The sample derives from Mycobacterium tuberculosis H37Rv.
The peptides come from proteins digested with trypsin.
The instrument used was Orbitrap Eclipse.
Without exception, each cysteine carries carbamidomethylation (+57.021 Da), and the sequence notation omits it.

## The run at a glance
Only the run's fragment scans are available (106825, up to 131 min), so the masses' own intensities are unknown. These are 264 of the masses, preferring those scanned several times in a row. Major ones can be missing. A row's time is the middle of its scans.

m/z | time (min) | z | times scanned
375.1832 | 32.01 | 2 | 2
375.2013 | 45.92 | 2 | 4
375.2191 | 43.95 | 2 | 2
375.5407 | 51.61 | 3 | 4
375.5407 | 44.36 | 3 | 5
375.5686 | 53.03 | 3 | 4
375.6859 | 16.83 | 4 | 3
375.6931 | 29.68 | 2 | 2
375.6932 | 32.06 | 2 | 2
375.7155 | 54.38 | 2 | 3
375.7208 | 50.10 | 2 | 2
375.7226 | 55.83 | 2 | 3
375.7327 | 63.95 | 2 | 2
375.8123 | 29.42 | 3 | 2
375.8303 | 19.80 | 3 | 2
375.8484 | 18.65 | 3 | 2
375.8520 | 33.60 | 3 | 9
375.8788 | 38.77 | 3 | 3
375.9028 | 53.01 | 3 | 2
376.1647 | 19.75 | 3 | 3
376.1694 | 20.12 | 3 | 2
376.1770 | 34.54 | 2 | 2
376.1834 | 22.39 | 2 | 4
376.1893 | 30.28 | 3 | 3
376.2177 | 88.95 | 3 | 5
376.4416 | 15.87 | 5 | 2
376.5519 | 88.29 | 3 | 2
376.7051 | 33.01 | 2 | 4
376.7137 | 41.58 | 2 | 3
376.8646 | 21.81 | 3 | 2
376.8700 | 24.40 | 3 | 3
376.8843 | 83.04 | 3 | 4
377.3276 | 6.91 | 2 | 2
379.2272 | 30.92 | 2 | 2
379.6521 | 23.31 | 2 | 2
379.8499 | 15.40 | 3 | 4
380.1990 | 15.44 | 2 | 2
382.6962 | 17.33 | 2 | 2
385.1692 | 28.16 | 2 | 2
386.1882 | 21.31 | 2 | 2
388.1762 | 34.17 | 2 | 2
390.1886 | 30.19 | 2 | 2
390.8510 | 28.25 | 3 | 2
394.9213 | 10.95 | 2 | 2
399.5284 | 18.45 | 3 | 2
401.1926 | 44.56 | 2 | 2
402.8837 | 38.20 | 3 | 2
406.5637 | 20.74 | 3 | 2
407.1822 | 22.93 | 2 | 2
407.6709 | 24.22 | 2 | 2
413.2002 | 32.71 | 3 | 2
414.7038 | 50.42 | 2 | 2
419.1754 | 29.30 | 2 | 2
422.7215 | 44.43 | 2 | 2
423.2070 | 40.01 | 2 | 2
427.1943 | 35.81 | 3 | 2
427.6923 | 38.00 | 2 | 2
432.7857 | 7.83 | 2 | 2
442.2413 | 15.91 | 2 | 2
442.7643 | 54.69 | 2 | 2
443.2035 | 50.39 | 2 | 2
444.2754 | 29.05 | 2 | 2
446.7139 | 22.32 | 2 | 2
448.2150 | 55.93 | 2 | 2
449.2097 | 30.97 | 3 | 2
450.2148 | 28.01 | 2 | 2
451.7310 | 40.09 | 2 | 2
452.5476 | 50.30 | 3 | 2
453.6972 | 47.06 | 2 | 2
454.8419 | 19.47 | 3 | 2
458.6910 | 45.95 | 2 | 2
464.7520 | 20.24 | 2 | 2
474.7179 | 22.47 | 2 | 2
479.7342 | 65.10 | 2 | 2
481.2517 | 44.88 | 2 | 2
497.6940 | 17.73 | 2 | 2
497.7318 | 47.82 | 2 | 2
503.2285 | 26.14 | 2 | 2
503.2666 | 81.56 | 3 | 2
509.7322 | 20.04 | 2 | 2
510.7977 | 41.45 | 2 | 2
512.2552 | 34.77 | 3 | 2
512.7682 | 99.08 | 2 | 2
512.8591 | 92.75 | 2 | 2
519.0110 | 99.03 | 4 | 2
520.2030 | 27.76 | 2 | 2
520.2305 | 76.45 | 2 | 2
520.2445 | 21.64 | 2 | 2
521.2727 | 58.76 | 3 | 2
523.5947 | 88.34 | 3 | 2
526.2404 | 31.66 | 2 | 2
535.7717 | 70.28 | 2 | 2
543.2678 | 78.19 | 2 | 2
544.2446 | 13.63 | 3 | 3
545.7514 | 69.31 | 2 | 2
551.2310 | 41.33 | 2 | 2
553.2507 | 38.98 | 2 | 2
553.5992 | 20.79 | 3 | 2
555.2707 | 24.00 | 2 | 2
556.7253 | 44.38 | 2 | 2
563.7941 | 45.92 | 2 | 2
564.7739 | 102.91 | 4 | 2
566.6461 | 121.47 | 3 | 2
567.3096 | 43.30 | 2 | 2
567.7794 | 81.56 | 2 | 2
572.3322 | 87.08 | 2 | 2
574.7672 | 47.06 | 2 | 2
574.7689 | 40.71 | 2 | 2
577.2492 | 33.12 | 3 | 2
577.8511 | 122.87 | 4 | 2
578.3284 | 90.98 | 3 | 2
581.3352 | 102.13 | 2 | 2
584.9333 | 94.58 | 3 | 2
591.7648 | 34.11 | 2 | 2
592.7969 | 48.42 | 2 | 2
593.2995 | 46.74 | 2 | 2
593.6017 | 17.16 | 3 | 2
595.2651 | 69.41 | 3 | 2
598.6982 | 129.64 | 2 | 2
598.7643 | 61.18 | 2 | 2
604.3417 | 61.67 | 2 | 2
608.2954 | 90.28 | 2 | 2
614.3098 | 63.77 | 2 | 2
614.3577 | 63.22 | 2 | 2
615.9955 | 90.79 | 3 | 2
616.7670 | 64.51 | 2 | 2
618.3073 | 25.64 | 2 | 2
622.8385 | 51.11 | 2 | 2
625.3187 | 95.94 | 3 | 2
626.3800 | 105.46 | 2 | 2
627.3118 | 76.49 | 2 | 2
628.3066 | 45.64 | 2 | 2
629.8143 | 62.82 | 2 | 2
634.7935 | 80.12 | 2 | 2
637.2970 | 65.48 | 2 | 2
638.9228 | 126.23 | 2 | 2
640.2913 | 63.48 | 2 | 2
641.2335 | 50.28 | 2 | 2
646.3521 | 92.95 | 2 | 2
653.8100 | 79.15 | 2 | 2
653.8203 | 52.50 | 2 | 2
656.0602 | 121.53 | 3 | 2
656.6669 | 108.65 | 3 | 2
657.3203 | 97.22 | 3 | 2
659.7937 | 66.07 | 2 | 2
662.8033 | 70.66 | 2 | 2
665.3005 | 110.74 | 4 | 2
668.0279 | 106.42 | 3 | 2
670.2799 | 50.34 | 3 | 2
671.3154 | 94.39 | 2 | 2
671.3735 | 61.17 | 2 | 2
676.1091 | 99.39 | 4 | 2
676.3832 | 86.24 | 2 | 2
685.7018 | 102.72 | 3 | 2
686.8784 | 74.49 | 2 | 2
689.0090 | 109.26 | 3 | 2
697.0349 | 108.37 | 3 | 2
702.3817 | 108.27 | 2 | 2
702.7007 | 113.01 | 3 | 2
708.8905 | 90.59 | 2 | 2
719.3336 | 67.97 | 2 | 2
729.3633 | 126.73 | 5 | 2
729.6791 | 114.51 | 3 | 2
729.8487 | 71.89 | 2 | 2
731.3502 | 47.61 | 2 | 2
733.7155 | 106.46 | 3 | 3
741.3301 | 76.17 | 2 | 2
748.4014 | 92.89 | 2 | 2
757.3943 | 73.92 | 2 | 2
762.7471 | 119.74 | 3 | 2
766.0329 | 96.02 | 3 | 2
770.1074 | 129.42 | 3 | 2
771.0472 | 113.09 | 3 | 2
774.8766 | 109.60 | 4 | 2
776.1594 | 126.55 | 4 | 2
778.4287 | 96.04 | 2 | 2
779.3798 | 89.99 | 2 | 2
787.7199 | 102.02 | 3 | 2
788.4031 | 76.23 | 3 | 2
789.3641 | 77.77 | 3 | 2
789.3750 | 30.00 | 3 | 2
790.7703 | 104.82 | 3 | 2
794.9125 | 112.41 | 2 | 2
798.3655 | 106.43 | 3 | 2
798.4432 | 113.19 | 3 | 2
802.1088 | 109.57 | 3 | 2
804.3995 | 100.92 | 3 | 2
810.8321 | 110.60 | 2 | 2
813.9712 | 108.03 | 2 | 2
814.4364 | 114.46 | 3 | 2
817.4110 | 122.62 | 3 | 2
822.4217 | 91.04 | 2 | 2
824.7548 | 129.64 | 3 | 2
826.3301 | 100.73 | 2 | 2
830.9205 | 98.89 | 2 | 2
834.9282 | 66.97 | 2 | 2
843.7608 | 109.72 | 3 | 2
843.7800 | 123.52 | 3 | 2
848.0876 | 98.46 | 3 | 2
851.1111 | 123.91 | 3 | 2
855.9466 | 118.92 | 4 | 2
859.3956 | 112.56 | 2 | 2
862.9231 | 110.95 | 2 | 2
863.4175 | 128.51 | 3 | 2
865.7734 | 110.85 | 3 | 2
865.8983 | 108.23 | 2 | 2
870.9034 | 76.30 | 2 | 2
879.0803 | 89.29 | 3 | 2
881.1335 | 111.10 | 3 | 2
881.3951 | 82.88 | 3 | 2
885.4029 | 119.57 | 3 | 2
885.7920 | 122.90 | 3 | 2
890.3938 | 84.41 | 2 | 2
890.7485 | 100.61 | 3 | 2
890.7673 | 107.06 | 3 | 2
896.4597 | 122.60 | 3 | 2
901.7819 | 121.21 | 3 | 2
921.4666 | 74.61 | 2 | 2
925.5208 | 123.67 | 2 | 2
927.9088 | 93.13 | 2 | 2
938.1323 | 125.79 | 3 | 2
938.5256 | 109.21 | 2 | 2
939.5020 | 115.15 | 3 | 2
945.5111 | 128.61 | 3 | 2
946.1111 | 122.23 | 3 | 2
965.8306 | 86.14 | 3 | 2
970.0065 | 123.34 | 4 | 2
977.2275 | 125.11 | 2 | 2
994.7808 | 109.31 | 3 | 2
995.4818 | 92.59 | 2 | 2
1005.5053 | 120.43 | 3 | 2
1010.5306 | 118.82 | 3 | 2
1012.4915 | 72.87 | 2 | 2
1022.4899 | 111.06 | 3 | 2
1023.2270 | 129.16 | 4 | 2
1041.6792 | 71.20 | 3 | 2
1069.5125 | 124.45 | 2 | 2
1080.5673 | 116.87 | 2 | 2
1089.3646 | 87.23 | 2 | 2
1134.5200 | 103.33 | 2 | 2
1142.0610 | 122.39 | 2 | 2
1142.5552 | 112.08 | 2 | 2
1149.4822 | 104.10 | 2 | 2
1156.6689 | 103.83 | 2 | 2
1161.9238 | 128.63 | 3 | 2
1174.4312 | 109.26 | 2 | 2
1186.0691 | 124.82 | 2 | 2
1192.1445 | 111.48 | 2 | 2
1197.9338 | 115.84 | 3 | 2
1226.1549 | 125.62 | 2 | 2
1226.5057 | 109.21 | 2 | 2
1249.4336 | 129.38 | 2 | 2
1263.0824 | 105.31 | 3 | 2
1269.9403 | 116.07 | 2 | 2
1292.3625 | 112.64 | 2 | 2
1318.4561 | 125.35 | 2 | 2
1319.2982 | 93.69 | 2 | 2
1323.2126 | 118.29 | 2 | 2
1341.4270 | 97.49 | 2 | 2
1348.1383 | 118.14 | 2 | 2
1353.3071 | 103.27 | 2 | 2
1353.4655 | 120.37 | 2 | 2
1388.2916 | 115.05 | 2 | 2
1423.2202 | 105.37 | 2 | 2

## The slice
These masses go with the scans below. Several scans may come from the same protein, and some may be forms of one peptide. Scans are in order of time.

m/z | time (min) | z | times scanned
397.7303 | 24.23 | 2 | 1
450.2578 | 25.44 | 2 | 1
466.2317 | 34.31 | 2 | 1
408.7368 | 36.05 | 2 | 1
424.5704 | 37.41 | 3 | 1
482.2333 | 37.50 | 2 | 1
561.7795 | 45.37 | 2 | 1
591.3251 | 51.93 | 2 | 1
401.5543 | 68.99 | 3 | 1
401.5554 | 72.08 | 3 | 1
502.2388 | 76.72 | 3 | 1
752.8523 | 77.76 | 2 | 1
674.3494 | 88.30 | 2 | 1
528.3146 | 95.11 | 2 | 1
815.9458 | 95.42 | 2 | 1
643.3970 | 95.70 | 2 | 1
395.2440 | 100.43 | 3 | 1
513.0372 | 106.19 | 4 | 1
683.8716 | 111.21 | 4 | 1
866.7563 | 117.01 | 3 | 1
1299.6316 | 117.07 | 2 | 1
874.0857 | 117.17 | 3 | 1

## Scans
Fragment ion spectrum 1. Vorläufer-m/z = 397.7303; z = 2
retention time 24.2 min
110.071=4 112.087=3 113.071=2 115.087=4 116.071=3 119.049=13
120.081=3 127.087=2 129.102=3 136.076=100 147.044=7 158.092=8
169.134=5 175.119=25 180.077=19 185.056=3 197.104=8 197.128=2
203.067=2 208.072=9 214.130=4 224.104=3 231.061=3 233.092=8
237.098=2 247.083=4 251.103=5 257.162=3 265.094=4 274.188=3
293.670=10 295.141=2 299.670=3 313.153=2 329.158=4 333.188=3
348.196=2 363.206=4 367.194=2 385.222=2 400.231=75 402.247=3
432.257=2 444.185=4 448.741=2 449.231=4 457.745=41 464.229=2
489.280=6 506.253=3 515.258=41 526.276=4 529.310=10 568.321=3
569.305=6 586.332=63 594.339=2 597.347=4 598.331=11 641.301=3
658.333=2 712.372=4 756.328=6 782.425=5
Rank 1: VPPSAPAR (more likely than not, 80%)
Source protein: Phosphoribosylglycinamide formyltransferase (purN, P9WHM5), if the peptide is right
Marked peaks: immonium R-17 = 112.087 | y1-17 = 158.092 | a2 = 169.134 | y1 = 175.119 | b2 = 197.128 | y6^2 = 299.670 | y7^2 = 348.196 | b4-18 = 363.206 | y6 = 598.331

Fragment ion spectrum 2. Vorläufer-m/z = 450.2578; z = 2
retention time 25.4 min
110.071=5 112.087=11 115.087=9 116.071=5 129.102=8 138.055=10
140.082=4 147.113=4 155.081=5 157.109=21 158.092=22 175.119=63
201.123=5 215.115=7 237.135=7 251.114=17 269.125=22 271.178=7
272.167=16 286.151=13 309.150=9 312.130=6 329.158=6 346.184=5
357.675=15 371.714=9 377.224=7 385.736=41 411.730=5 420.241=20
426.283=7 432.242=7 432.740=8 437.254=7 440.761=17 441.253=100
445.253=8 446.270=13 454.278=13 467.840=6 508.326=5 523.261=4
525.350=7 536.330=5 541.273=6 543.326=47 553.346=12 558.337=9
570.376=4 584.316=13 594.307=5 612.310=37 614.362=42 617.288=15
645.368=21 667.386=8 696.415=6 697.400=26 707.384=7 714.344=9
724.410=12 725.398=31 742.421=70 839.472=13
Rank 1: ERAPSALR (almost certain, 99%)
Source protein: Protein translocase subunit SecA 1 (secA1, P9WGP5)
Marked peaks: immonium R-17 = 112.087 | y1-18 = 157.109 | y1-17 = 158.092 | y1 = 175.119 | b2-17 = 269.125 | y2-17 = 271.178 | y5^2 = 272.167 | b2 = 286.151 | y7-17^2 = 377.224 | y7^2 = 385.736 | precursor-18^2 = 441.253 | y4 = 446.270 | b5-18 = 523.261 | b5 = 541.273 | y5 = 543.326 | a6 = 584.316 | b6-18 = 594.307 | b6 = 612.310 | y6 = 614.362 | a7 = 697.400 | b7-18 = 707.384 | b7 = 725.398
Looks chimeric with: RPSIVNGR, charge 2, m/z 449.77; its peaks: y3 = 346.184 | y4 = 445.253 | b4 = 454.278 | b5 = 553.346 | y5 = 558.337 | y6 = 645.368 | b6 = 667.386 | b7 = 724.410 | y7 = 742.421

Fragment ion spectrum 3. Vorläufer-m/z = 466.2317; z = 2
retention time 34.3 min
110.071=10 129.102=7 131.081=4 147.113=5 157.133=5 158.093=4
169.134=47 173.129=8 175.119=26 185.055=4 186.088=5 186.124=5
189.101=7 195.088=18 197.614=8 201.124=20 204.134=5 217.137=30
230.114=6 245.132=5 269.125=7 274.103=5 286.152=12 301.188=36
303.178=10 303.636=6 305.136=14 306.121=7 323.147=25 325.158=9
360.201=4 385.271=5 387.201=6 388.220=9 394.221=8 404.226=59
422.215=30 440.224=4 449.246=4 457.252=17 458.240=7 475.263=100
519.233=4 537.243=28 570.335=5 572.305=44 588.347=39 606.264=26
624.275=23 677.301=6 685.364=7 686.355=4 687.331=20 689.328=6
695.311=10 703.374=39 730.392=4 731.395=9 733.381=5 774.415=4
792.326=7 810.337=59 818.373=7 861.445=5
Rank 1: LMDPSSPGK (almost certain, 99%)
Source protein: Sulfur carrier protein CysO (cysO, P9WP33)
Marked peaks: y1-18 = 129.102 | y1 = 147.113 | y2-18 = 186.124 | y2 = 204.134 | a2 = 217.137 | b2 = 245.132 | y3 = 301.188 | y4 = 388.220 | y6 = 572.305 | y7 = 687.331 | y8 = 818.373
Looks chimeric with: HGQVDSADLATQR, charge 3, m/z 466.56; its peaks: y1 = 175.119 | b2 = 195.088 | y2 = 303.178 | b3 = 323.147 | y3 = 404.226 | b4 = 422.215 | y4 = 475.263 | b5 = 537.243 | y5 = 588.347 | b6 = 624.275 | b7 = 695.311 | y6 = 703.374 | y7 = 774.415 | b8 = 810.337 | y8 = 861.445

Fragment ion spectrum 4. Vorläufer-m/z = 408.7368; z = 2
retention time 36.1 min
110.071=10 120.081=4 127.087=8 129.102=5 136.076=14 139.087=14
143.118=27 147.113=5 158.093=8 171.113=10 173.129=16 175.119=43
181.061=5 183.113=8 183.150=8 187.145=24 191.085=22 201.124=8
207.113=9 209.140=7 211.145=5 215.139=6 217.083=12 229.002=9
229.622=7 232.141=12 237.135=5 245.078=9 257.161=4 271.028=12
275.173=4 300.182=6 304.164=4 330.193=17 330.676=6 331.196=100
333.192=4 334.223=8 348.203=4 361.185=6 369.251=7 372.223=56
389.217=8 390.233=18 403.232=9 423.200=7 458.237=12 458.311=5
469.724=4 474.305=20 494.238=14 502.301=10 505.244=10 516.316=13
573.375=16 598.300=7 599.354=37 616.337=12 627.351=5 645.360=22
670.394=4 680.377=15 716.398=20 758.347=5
Rank 1: VAEIVER selected as M+1 (almost certain, 99%)
Source protein: dTDP-4-amino-4,6-dideoxyglucose formyltransferase (Rv3404c, P9WKZ3)
Marked peaks: a2 = 143.118 | y1-17 = 158.093 | b2 = 171.113 | y1 = 175.119 | y2 = 304.164 | y3 = 403.232 | y4 = 516.316 | y5-18 = 627.351 | y5 = 645.360 | y6 = 716.398

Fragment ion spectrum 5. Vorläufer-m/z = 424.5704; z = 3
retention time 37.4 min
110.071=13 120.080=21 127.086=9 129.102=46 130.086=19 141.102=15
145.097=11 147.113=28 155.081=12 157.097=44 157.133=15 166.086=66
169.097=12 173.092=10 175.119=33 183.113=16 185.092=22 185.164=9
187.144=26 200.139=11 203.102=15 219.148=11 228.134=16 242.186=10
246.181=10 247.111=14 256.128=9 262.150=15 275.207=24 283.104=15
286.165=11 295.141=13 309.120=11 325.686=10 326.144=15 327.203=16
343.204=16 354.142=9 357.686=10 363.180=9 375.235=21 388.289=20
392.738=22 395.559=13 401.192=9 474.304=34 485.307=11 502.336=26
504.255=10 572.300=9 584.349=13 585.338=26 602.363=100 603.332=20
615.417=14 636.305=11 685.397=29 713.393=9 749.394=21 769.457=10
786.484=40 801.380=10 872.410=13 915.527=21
Rank 1: SPATEGNLNLKK (almost certain, 99%)
Source protein: dTDP-4-amino-4,6-dideoxyglucose formyltransferase (Rv3404c, P9WKZ3)
Marked peaks: y1-18 = 129.102 | y1-17 = 130.086 | y1 = 147.113 | a2 = 157.097 | b2 = 185.092 | a3 = 228.134 | b3 = 256.128 | y2 = 275.207 | y3 = 388.289 | y11^3 = 395.559 | y4-17 = 485.307 | y4 = 502.336 | y5 = 615.417 | y7-17 = 769.457 | y7 = 786.484 | y8 = 915.527
Looks chimeric with: VM[Oxidation]QVLSR, charge 2, m/z 424.74; its peaks: y1 = 175.119 | b2 = 247.111 | y2 = 262.150 | y3 = 375.235 | y4 = 474.304 | y5 = 602.363 | y6 = 749.394

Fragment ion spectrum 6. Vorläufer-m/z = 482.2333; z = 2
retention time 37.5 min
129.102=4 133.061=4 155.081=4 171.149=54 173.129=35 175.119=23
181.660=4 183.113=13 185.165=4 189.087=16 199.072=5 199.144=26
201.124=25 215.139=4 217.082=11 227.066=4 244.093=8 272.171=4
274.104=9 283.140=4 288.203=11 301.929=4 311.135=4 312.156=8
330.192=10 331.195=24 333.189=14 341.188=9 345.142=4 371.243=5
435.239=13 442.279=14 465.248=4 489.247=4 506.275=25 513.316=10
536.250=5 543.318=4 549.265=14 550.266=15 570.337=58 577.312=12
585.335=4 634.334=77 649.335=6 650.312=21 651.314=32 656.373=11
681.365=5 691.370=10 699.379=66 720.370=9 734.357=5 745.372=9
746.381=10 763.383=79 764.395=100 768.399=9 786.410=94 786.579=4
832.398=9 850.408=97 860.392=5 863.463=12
Rank 1: DQALDM[Oxidation]VR (highly likely, 90%)
Source protein: Protein translocase subunit SecA 1 (secA1, P9WGP5)
Marked peaks: y1 = 175.119 | b2-17 = 227.066 | b2 = 244.093 | y4 = 536.250 | y5-64 = 585.335 | y5 = 649.335 | y6-64 = 656.373 | y6 = 720.370
Looks chimeric with: ISEGAAM[Oxidation]IR, charge 2, m/z 482.25; its peaks: b2 = 201.124 | y2 = 288.203 | y3 = 435.239 | y4 = 506.275 | y5 = 577.312 | y6 = 634.334 | y8 = 850.408

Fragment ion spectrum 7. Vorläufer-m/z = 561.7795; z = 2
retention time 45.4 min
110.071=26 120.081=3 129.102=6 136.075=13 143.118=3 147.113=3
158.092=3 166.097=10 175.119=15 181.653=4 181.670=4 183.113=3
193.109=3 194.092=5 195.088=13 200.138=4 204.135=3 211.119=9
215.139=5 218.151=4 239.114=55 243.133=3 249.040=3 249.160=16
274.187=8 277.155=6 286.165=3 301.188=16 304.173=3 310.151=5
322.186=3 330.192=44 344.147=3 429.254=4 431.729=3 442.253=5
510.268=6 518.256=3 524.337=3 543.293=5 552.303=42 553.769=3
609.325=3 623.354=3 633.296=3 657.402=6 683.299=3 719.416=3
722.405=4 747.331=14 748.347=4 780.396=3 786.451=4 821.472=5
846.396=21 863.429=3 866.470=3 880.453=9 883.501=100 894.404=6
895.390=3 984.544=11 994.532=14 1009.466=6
Rank 1: IYVNDEDVR (highly likely, 90%)
Source protein: Sulfur carrier protein CysO (cysO, P9WP33)
Marked peaks: immonium Y = 136.075 | y1-17 = 158.092 | y1 = 175.119 | a2 = 249.160 | y2 = 274.187 | b2 = 277.155 | y4 = 518.256 | y6 = 747.331 | y7 = 846.396 | y8 = 1009.466

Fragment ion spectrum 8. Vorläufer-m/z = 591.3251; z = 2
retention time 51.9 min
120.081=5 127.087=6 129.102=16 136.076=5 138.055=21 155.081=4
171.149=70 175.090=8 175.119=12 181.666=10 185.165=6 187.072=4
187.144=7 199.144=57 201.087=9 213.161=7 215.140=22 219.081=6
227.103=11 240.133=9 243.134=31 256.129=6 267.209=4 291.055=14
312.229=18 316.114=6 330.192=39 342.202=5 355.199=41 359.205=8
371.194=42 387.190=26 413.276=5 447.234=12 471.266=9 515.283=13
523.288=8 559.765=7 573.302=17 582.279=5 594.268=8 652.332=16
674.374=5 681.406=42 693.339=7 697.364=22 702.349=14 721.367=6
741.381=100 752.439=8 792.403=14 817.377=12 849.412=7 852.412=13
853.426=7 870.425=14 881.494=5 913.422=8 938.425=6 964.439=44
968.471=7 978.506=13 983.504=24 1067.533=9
Rank 1: VVLEPEKPAEA (almost certain, 99%)
Source protein: dTDP-4-amino-4,6-dideoxyglucose formyltransferase (Rv3404c, P9WKZ3)
Marked peaks: a2 = 171.149 | b2 = 199.144 | y2-18 = 201.087 | b3 = 312.229 | int(VLE) = 342.202 | int(PEK) = 355.199 | y7^2 = 371.194 | y4 = 387.190 | y5 = 515.283 | int(PEKPA) = 523.288 | int(PEKPAE) = 652.332 | y7 = 741.381 | y8-18 = 852.412 | y8 = 870.425 | y9 = 983.504

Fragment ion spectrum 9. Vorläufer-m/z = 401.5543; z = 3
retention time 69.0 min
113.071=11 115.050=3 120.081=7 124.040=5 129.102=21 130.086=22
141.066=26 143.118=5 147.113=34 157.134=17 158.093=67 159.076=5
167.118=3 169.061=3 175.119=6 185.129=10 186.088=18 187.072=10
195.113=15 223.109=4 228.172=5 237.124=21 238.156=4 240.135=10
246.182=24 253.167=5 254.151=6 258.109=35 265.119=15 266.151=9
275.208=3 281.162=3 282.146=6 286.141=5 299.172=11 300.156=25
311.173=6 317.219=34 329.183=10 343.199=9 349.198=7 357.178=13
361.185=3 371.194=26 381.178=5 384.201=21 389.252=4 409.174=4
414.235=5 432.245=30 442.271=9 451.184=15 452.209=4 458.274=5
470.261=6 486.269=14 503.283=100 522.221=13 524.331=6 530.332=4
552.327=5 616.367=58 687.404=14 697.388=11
Rank 1: EGIGLRAMAQR selected as M+1 (highly likely, 95%)
Source protein: Protein translocase subunit SecA 1 (secA1, P9WGP5)
Marked peaks: y1-17 = 158.093 | a2 = 159.076 | b2-18 = 169.061 | y1 = 175.119 | b2 = 187.072 | b3-18 = 282.146 | b3 = 300.156 | a4 = 329.183 | b4 = 357.178 | b5 = 470.261

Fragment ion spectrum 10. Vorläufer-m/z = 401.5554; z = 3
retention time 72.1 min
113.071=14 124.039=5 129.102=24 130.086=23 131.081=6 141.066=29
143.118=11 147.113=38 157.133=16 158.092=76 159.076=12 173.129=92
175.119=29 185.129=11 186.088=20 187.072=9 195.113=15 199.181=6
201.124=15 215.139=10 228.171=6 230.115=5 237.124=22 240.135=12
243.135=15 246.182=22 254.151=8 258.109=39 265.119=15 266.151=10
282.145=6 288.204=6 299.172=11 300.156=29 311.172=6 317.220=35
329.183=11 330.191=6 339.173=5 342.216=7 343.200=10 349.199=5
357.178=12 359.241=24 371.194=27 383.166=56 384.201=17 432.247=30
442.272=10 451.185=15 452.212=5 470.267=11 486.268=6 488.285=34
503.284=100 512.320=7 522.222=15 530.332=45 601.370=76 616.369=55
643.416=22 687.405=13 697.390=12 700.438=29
Rank 1: EGIGLRAMAQR selected as M+1 (about even, 55%) or ASLSDQVRQAK (less likely, 10%)
Source protein: Protein translocase subunit SecA 1 (secA1, P9WGP5), if the peptide is right
Marked peaks, taking the likeliest candidate: y1-17 = 158.092 | a2 = 159.076 | y1 = 175.119 | b2 = 187.072 | b3-18 = 282.145 | b3 = 300.156 | a4 = 329.183 | b4 = 357.178 | b5 = 470.267

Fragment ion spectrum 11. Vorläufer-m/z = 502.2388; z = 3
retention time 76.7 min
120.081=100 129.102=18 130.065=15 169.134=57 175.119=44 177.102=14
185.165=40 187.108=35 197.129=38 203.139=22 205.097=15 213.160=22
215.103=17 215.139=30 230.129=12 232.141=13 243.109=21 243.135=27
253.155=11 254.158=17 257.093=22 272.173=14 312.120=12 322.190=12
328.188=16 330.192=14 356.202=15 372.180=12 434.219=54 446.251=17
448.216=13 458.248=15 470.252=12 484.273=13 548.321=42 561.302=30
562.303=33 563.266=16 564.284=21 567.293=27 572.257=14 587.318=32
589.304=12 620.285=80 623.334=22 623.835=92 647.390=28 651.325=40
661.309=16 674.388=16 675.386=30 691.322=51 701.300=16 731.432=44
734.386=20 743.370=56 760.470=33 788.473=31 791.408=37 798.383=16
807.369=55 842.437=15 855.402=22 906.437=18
Rank 1: EAELEEIAGEGAMR (almost certain, 99%)
Source protein: Protein translocase subunit SecA 1 (secA1, P9WGP5)
Marked peaks: y1 = 175.119 | b3-18 = 312.120 | y4 = 434.219 | y5 = 563.266 | b5 = 572.257 | y6 = 620.285 | y7 = 691.322 | b6 = 701.300
Looks chimeric with: DVLLLTDGR, charge 2, m/z 501.29; its peaks: b2 = 215.103 | y2 = 232.141 | b3 = 328.188 | y4 = 448.216 | y5 = 561.302 | y6 = 674.388

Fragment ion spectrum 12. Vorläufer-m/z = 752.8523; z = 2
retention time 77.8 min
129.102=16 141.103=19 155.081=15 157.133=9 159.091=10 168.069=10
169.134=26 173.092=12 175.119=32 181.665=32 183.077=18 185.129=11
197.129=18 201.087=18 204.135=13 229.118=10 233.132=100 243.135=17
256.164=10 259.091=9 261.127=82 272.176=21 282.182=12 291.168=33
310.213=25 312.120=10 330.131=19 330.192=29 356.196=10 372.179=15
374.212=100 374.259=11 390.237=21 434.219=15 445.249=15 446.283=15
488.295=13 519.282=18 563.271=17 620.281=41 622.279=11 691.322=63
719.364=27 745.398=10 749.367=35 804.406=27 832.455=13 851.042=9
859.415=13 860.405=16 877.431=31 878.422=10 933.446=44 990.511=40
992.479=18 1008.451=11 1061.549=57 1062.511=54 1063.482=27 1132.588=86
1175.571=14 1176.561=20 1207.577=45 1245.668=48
The same neutral mass as scan 11, at another charge. Recurring here: scan 11's y1, y4, y6 and y7.
Rank 1: EAELEEIAGEGAMR (almost certain, 99%)
Source protein: Protein translocase subunit SecA 1 (secA1, P9WGP5)
Marked peaks: a2 = 173.092 | y1 = 175.119 | b2-18 = 183.077 | b2 = 201.087 | b3-18 = 312.120 | b3 = 330.131 | y4 = 434.219 | y6 = 620.281 | y7 = 691.322 | y8 = 804.406 | y9 = 933.446 | y11 = 1175.571
Looks chimeric with: M[Oxidation]LLAAIQTEEVSGK, charge 2, m/z 753.40; its peaks: y2 = 204.135 | b2 = 261.127 | y3 = 291.168 | b3 = 374.212 | y4 = 390.237 | b4 = 445.249 | y5 = 519.282 | y7 = 749.367 | y8 = 877.431 | y9 = 990.511 | y10 = 1061.549 | y11 = 1132.588 | y12 = 1245.668

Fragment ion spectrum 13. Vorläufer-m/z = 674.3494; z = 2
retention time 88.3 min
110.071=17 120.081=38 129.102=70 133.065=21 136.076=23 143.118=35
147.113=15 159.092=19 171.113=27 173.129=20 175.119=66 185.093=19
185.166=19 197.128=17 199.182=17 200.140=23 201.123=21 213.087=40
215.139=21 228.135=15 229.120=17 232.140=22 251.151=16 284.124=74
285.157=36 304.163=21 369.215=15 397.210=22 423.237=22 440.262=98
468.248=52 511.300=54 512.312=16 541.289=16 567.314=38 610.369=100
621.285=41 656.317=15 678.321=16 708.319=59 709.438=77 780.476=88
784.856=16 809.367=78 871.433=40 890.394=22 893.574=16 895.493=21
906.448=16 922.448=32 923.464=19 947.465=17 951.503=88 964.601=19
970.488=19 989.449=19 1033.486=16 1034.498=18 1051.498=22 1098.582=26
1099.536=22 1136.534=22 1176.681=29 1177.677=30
Rank 1: SLLDAAVGDYPAR (highly likely, 90%)
Source protein: Phosphoribosylglycinamide formyltransferase (purN, P9WHM5)
Marked peaks: immonium Y = 136.076 | a2 = 173.129 | y1 = 175.119 | b2 = 201.123 | y6 = 678.321 | y10 = 1034.498
Looks chimeric with: AVPDALAVVAPPAR, charge 2, m/z 673.89; its peaks: b2 = 171.113 | y4 = 440.262 | y5 = 511.300 | b6 = 567.314 | y6 = 610.369 | y7 = 709.438 | y8 = 780.476 | y12 = 1176.681

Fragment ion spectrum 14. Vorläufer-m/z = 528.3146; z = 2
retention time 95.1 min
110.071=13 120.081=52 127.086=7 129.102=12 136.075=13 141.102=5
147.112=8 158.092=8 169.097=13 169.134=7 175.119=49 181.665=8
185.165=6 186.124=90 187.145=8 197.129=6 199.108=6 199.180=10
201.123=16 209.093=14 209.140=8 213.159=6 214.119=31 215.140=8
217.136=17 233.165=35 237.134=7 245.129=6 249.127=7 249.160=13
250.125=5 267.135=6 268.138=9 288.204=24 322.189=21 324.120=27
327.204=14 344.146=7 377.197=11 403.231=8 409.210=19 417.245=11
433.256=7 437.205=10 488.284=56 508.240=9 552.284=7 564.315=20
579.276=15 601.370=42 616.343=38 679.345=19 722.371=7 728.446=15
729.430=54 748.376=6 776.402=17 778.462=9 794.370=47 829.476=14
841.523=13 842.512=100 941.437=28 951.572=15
Rank 1: NVLLNVIDR (almost certain, 99%)
Source protein: Protein translocase subunit SecA 1 (secA1, P9WGP5)
Marked peaks: y1-17 = 158.092 | y1 = 175.119 | a2 = 186.124 | b2 = 214.119 | b3 = 327.204 | y3 = 403.231 | y5 = 616.343 | y6 = 729.430 | y7 = 842.512
Looks chimeric with: LFDDLEFR, charge 2, m/z 527.76; its peaks: y2 = 322.189 | y4 = 564.315 | y5 = 679.345 | y6 = 794.370 | y7 = 941.437

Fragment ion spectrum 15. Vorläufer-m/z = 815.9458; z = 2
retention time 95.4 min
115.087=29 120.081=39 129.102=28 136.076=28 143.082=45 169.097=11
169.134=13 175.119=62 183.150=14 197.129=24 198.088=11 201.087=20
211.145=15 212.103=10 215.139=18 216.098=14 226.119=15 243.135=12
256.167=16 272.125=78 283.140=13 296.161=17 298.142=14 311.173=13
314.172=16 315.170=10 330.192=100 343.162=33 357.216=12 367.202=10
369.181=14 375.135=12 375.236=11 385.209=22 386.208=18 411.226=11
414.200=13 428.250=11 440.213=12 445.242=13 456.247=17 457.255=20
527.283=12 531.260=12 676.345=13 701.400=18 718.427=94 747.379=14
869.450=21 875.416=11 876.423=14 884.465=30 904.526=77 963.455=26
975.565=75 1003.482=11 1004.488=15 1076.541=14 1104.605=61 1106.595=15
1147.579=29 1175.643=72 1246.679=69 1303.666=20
Rank 1: AAEIAAEASVPVFTVR (almost certain, 99%)
Source protein: Phosphoribosylglycinamide formyltransferase (purN, P9WHM5)
Marked peaks: a2 = 115.087 | immonium F = 120.081 | b2 = 143.082 | int(VP-28) = 169.134 | y1 = 175.119 | int(VP) = 197.129 | int(AE) = 201.087 | int(EI-28) = 215.139 | int(EI) = 243.135 | int(IAA) = 256.167 | b3 = 272.125 | int(AEI-18) = 296.161 | int(AEI) = 314.172 | int(AAEA) = 343.162 | a4 = 357.216 | b4-18 = 367.202 | y3 = 375.236 | b4 = 385.209 | a5 = 428.250 | int(PVFT) = 445.242 | b5 = 456.247 | b6 = 527.283 | y6-17 = 701.400 | y6 = 718.427 | y8 = 904.526 | y9 = 975.565 | y10 = 1104.605 | y11 = 1175.643 | y12 = 1246.679

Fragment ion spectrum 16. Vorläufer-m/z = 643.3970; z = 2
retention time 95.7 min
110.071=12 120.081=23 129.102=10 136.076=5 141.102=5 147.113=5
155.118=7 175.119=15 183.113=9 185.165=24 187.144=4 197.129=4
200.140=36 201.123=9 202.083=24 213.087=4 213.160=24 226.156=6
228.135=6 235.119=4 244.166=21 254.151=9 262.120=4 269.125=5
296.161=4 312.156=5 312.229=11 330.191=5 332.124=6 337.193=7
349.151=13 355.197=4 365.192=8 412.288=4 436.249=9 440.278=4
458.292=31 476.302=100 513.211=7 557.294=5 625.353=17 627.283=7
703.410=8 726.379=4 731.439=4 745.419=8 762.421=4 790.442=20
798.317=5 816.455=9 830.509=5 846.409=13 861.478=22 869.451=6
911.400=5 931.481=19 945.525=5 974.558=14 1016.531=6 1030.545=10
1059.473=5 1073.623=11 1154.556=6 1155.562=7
Rank 1: LVVLASGTGSLLR (almost certain, 99%)
Source protein: Phosphoribosylglycinamide formyltransferase (purN, P9WHM5)
Marked peaks: y1 = 175.119 | a2 = 185.165 | b2 = 213.160 | b3 = 312.229 | y7 = 703.410 | y8 = 790.442 | y9 = 861.478 | y10 = 974.558 | y11 = 1073.623

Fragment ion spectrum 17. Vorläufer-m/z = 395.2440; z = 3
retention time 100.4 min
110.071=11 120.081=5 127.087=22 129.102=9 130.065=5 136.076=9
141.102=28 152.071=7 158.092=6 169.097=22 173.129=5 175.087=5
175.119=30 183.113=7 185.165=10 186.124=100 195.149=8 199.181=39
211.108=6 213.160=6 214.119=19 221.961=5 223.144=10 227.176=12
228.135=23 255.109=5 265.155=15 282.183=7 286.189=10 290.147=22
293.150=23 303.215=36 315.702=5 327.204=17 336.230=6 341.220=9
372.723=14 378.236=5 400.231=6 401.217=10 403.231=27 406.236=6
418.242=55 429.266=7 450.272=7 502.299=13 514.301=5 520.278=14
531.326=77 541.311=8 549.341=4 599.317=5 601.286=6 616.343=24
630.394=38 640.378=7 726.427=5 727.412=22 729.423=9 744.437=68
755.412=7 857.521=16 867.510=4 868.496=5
Against scan 14, this peptide measures about 128.10 Da heavier. The peaks in common include scan 14's b2 and b3. Moved by the same mass: that scan's y1 to 303.215 (y2 here), y3 to 531.326 (y4 here), y5 to 744.437 (y6 here), y6 to 857.521 (y7 here).
Rank 1: NVLLNVIDRK (almost certain, 99%)
Source protein: Protein translocase subunit SecA 1 (secA1, P9WGP5)
Marked peaks: y1-18 = 129.102 | int(VL-28) = 185.165 | a2 = 186.124 | int(LL-28) = 199.181 | int(VL) = 213.160 | b2 = 214.119 | int(LL) = 227.176 | int(LN) = 228.135 | y2-17 = 286.189 | y2 = 303.215 | y5^2 = 315.702 | b3 = 327.204 | int(LLN) = 341.220 | y6^2 = 372.723 | y3-18 = 400.231 | y3-17 = 401.217 | y3 = 418.242 | y7^2 = 429.266 | y4-17 = 514.301 | y4 = 531.326 | y5 = 630.394 | y6-18 = 726.427 | y6-17 = 727.412 | y6 = 744.437 | y7 = 857.521

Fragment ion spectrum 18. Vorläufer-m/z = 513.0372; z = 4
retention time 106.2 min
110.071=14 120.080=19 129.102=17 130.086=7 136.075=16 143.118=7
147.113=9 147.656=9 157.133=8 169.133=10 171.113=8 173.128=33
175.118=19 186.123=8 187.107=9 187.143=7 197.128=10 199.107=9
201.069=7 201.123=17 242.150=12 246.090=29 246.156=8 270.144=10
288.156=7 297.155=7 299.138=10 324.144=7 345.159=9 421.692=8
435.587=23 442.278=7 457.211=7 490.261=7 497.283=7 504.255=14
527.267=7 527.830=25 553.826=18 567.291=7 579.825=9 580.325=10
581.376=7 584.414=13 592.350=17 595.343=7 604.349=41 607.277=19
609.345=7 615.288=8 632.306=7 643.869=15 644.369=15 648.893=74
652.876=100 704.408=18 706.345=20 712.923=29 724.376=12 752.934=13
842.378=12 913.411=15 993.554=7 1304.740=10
Rank 1: MNVTVSIPTILRPHTGGQK (almost certain, 99%)
Source protein: Sulfur carrier protein CysO (cysO, P9WP33)
Marked peaks: immonium H = 110.071 | y1-18 = 129.102 | y1-17 = 130.086 | y1 = 147.113 | b2 = 246.090 | int(TVS-18) = 270.144 | int(TVS) = 288.156 | b3 = 345.159 | y12^3 = 435.587 | y5 = 490.261 | y9^2 = 497.283 | b5-18 = 527.267 | y10^2 = 553.826 | int(PTILR) = 581.376 | y11-18^2 = 595.343 | y11^2 = 604.349 | b6 = 632.306 | y12-18^2 = 643.869 | y12-18^2 isotope = 644.369 | y12^2 = 652.876 | y7 = 724.376 | y14^2 = 752.934 | y9 = 993.554 | y12 = 1304.740

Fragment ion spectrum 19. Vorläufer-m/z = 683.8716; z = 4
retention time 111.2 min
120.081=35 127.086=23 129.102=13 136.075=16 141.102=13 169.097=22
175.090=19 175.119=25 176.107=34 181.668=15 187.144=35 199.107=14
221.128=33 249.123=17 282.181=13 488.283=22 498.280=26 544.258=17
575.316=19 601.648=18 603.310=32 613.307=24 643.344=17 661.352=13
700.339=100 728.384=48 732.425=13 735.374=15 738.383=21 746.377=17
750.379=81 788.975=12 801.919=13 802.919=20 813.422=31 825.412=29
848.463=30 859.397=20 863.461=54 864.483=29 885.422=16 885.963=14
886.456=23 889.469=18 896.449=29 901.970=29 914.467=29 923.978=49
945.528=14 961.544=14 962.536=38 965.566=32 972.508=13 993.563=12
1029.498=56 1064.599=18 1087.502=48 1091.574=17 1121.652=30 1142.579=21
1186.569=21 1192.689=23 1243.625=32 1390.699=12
Rank 1: TLNTHPALLPAFPGTHGVADALAYGVK selected as M+1 (highly likely, 85%)
Source protein: Phosphoribosylglycinamide formyltransferase (purN, P9WHM5)
Marked peaks: immonium F = 120.081 | y1-18 = 129.102 | immonium Y = 136.075 | a2 = 187.144 | y15^2 = 728.384 | b7 = 735.374 | y16^2 = 801.919 | b8 = 848.463 | b17^2 = 863.461 | y18^2 = 885.963 | y9-18 = 889.469 | b9 = 961.544

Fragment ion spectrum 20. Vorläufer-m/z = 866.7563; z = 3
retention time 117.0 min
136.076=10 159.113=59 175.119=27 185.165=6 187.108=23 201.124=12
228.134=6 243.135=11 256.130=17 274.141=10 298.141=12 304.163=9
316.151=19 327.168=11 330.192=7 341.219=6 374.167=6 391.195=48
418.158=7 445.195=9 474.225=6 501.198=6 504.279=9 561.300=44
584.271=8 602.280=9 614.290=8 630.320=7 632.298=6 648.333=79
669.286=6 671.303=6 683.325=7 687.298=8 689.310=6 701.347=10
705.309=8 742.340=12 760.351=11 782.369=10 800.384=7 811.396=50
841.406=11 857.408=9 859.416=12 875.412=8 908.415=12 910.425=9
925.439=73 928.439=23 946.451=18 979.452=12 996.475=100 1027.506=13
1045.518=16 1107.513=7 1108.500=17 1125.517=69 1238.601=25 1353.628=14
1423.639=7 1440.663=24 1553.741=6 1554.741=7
Rank 1: SVSASGDTLGAVISDLEANYSGISER (almost certain, 99%)
Source protein: Sulfur carrier protein CysO (cysO, P9WP33)
Marked peaks: immonium Y = 136.076 | a2 = 159.113 | y1 = 175.119 | b2 = 187.108 | int(IS) = 201.124 | int(GAV) = 228.134 | int(LE) = 243.135 | b3-18 = 256.130 | b3 = 274.141 | int(ISD-18) = 298.141 | y2 = 304.163 | int(ISD) = 316.151 | b4-18 = 327.168 | int(LGAV) = 341.219 | y3-17 = 374.167 | y3 = 391.195 | int(SDLE) = 445.195 | y4 = 504.279 | y5 = 561.300 | y6-18 = 630.320 | y6 = 648.333 | b8-18 = 687.298 | b8 = 705.309 | b9-18 = 800.384 | y7 = 811.396 | b10-18 = 857.408 | b10 = 875.412 | y8-17 = 908.415 | y8 = 925.439 | b11-18 = 928.439 | b11 = 946.451 | y9-17 = 979.452 | y9 = 996.475 | b12-18 = 1027.506 | b12 = 1045.518 | y10-18 = 1107.513 | y10-17 = 1108.500 | y10 = 1125.517 | y11 = 1238.601 | y12 = 1353.628 | y13-17 = 1423.639 | y13 = 1440.663 | y14 = 1553.741 | y14 isotope = 1554.741

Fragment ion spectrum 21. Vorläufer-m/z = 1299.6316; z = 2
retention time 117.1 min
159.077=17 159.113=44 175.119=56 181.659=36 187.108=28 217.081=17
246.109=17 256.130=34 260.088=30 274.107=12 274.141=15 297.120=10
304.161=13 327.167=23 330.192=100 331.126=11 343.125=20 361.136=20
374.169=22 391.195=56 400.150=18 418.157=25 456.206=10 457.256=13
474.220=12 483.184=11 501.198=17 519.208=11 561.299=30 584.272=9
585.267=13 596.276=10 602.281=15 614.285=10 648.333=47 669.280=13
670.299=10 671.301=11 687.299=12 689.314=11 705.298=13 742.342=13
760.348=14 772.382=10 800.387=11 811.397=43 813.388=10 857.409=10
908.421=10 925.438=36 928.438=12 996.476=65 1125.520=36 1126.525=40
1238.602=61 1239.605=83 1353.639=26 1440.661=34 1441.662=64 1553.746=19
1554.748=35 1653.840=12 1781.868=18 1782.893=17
Same neutral mass as scan 20, in a different charge state and at about the same time. The peaks in common include scan 20's y7, y8, y9, y10, y11, y12, y13 and y14.
Rank 1: SVSASGDTLGAVISDLEANYSGISER (almost certain, 99%)
Source protein: Sulfur carrier protein CysO (cysO, P9WP33)
Marked peaks: int(SA) = 159.077 | a2 = 159.113 | y1 = 175.119 | b2 = 187.108 | int(DT) = 217.081 | int(SAS) = 246.109 | b3-18 = 256.130 | int(SGD) = 260.088 | b3 = 274.141 | y2 = 304.161 | b4-18 = 327.167 | int(ASGD) = 331.126 | int(SGDT) = 361.136 | y3-17 = 374.169 | y3 = 391.195 | y5 = 561.299 | y6 = 648.333 | b8-18 = 687.299 | y7 = 811.397 | b10-18 = 857.409 | y8 = 925.438 | b11-18 = 928.438 | y9 = 996.476 | y10 = 1125.520 | y10 isotope = 1126.525 | y11 = 1238.602 | y11 isotope = 1239.605 | y12 = 1353.639 | y13 = 1440.661 | y14 = 1553.746 | y14 isotope = 1554.748

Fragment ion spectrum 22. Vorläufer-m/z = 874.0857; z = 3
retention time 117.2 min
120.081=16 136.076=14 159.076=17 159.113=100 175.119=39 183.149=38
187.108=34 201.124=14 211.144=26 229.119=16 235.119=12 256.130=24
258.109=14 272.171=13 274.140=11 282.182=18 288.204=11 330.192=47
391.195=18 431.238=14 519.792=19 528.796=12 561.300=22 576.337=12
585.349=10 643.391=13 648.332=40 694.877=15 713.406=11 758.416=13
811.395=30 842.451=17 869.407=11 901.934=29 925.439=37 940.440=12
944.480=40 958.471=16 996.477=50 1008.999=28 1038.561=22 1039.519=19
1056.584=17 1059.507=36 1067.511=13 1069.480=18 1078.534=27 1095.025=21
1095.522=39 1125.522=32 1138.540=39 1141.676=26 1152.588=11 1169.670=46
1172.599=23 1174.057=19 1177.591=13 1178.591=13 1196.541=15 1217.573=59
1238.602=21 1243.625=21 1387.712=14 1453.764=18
Relative to scan 21, the neutral mass is about 21.99 Da heavier. Shared peaks include scan 21's y3, y5, y6, y7, y8, y9, y10 and y11.
Rank 1: SVSASGDTLGAVISDLEANYSGISER with a sodium ion in place of a proton (+21.982 Da); the site is not settled (highly likely, 90%)
Source protein: Sulfur carrier protein CysO (cysO, P9WP33)
Marked peaks: immonium Y = 136.076 | int(SA) = 159.076 | a2 = 159.113 | y1 = 175.119 | b2 = 187.108 | int(IS) = 201.124 | b3-18 = 256.130 | b3 = 274.140 | y3 = 391.195 | y5 = 561.300 | y6 = 648.332 | y7 = 811.395 | y17^2 = 901.934 | y8 = 925.439 | y18^2 = 958.471 | y9 = 996.477 | y19^2 = 1008.999 | y21^2 = 1095.025 | y21^2 isotope = 1095.522 | y10 = 1125.522 | y22^2 = 1138.540 | y23^2 = 1174.057 | y24^2 = 1217.573 | y11 = 1238.602

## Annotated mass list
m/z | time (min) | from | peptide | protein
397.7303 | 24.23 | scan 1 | VPPSAPAR (uncertain) | purN, if the peptide is right
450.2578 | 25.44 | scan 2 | ERAPSALR | secA1
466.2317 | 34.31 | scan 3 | LMDPSSPGK | cysO
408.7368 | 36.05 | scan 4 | VAEIVER selected as M+1 | Rv3404c
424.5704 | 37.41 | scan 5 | SPATEGNLNLKK | Rv3404c
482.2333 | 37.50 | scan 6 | DQALDM[Oxidation]VR | secA1
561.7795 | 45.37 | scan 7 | IYVNDEDVR | cysO
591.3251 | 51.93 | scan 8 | VVLEPEKPAEA | Rv3404c
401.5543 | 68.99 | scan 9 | EGIGLRAMAQR selected as M+1 | secA1
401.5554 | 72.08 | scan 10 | EGIGLRAMAQR selected as M+1 (uncertain) | secA1, if the peptide is right
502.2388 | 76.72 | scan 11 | EAELEEIAGEGAMR | secA1
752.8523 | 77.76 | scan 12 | EAELEEIAGEGAMR | secA1
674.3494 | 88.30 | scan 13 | SLLDAAVGDYPAR | purN
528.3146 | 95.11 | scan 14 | NVLLNVIDR | secA1
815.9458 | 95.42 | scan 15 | AAEIAAEASVPVFTVR | purN
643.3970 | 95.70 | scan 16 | LVVLASGTGSLLR | purN
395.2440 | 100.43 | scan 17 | NVLLNVIDRK | secA1
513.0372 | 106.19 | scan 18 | MNVTVSIPTILRPHTGGQK | cysO
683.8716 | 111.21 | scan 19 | TLNTHPALLPAFPGTHGVADALAYGVK selected as M+1 | purN
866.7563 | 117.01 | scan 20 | SVSASGDTLGAVISDLEANYSGISER | cysO
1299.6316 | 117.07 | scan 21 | SVSASGDTLGAVISDLEANYSGISER | cysO
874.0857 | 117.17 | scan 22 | SVSASGDTLGAVISDLEANYSGISER with a sodium ion in place of a proton (+21.982 Da) (unlocalised) | cysO

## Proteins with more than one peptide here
- Scans 2, 6, 9, 11, 12, 14 and 17: 6 peptides of Protein translocase subunit SecA 1 (secA1, P9WGP5). These scans cover residues 670-677, 751-764, 769-778, 791-801 and 875-882 of its 949 residues. Scan 10 may belong here too.
- Scans 3, 7, 18, 20, 21 and 22: 4 peptides of Sulfur carrier protein CysO (cysO, P9WP33). These scans cover residues 1-54 and 61-69 of its 93 residues.
- Scans 4, 5 and 8: 3 peptides of dTDP-4-amino-4,6-dideoxyglucose formyltransferase (Rv3404c, P9WKZ3). These scans cover residues 48-54, 165-176 and 224-234 of its 234 residues.
- Scans 13, 15, 16 and 19: 4 peptides of Phosphoribosylglycinamide formyltransferase (purN, P9WHM5). These scans cover residues 15-40, 52-67 and 114-140 of its 215 residues. Scan 1 may belong here too.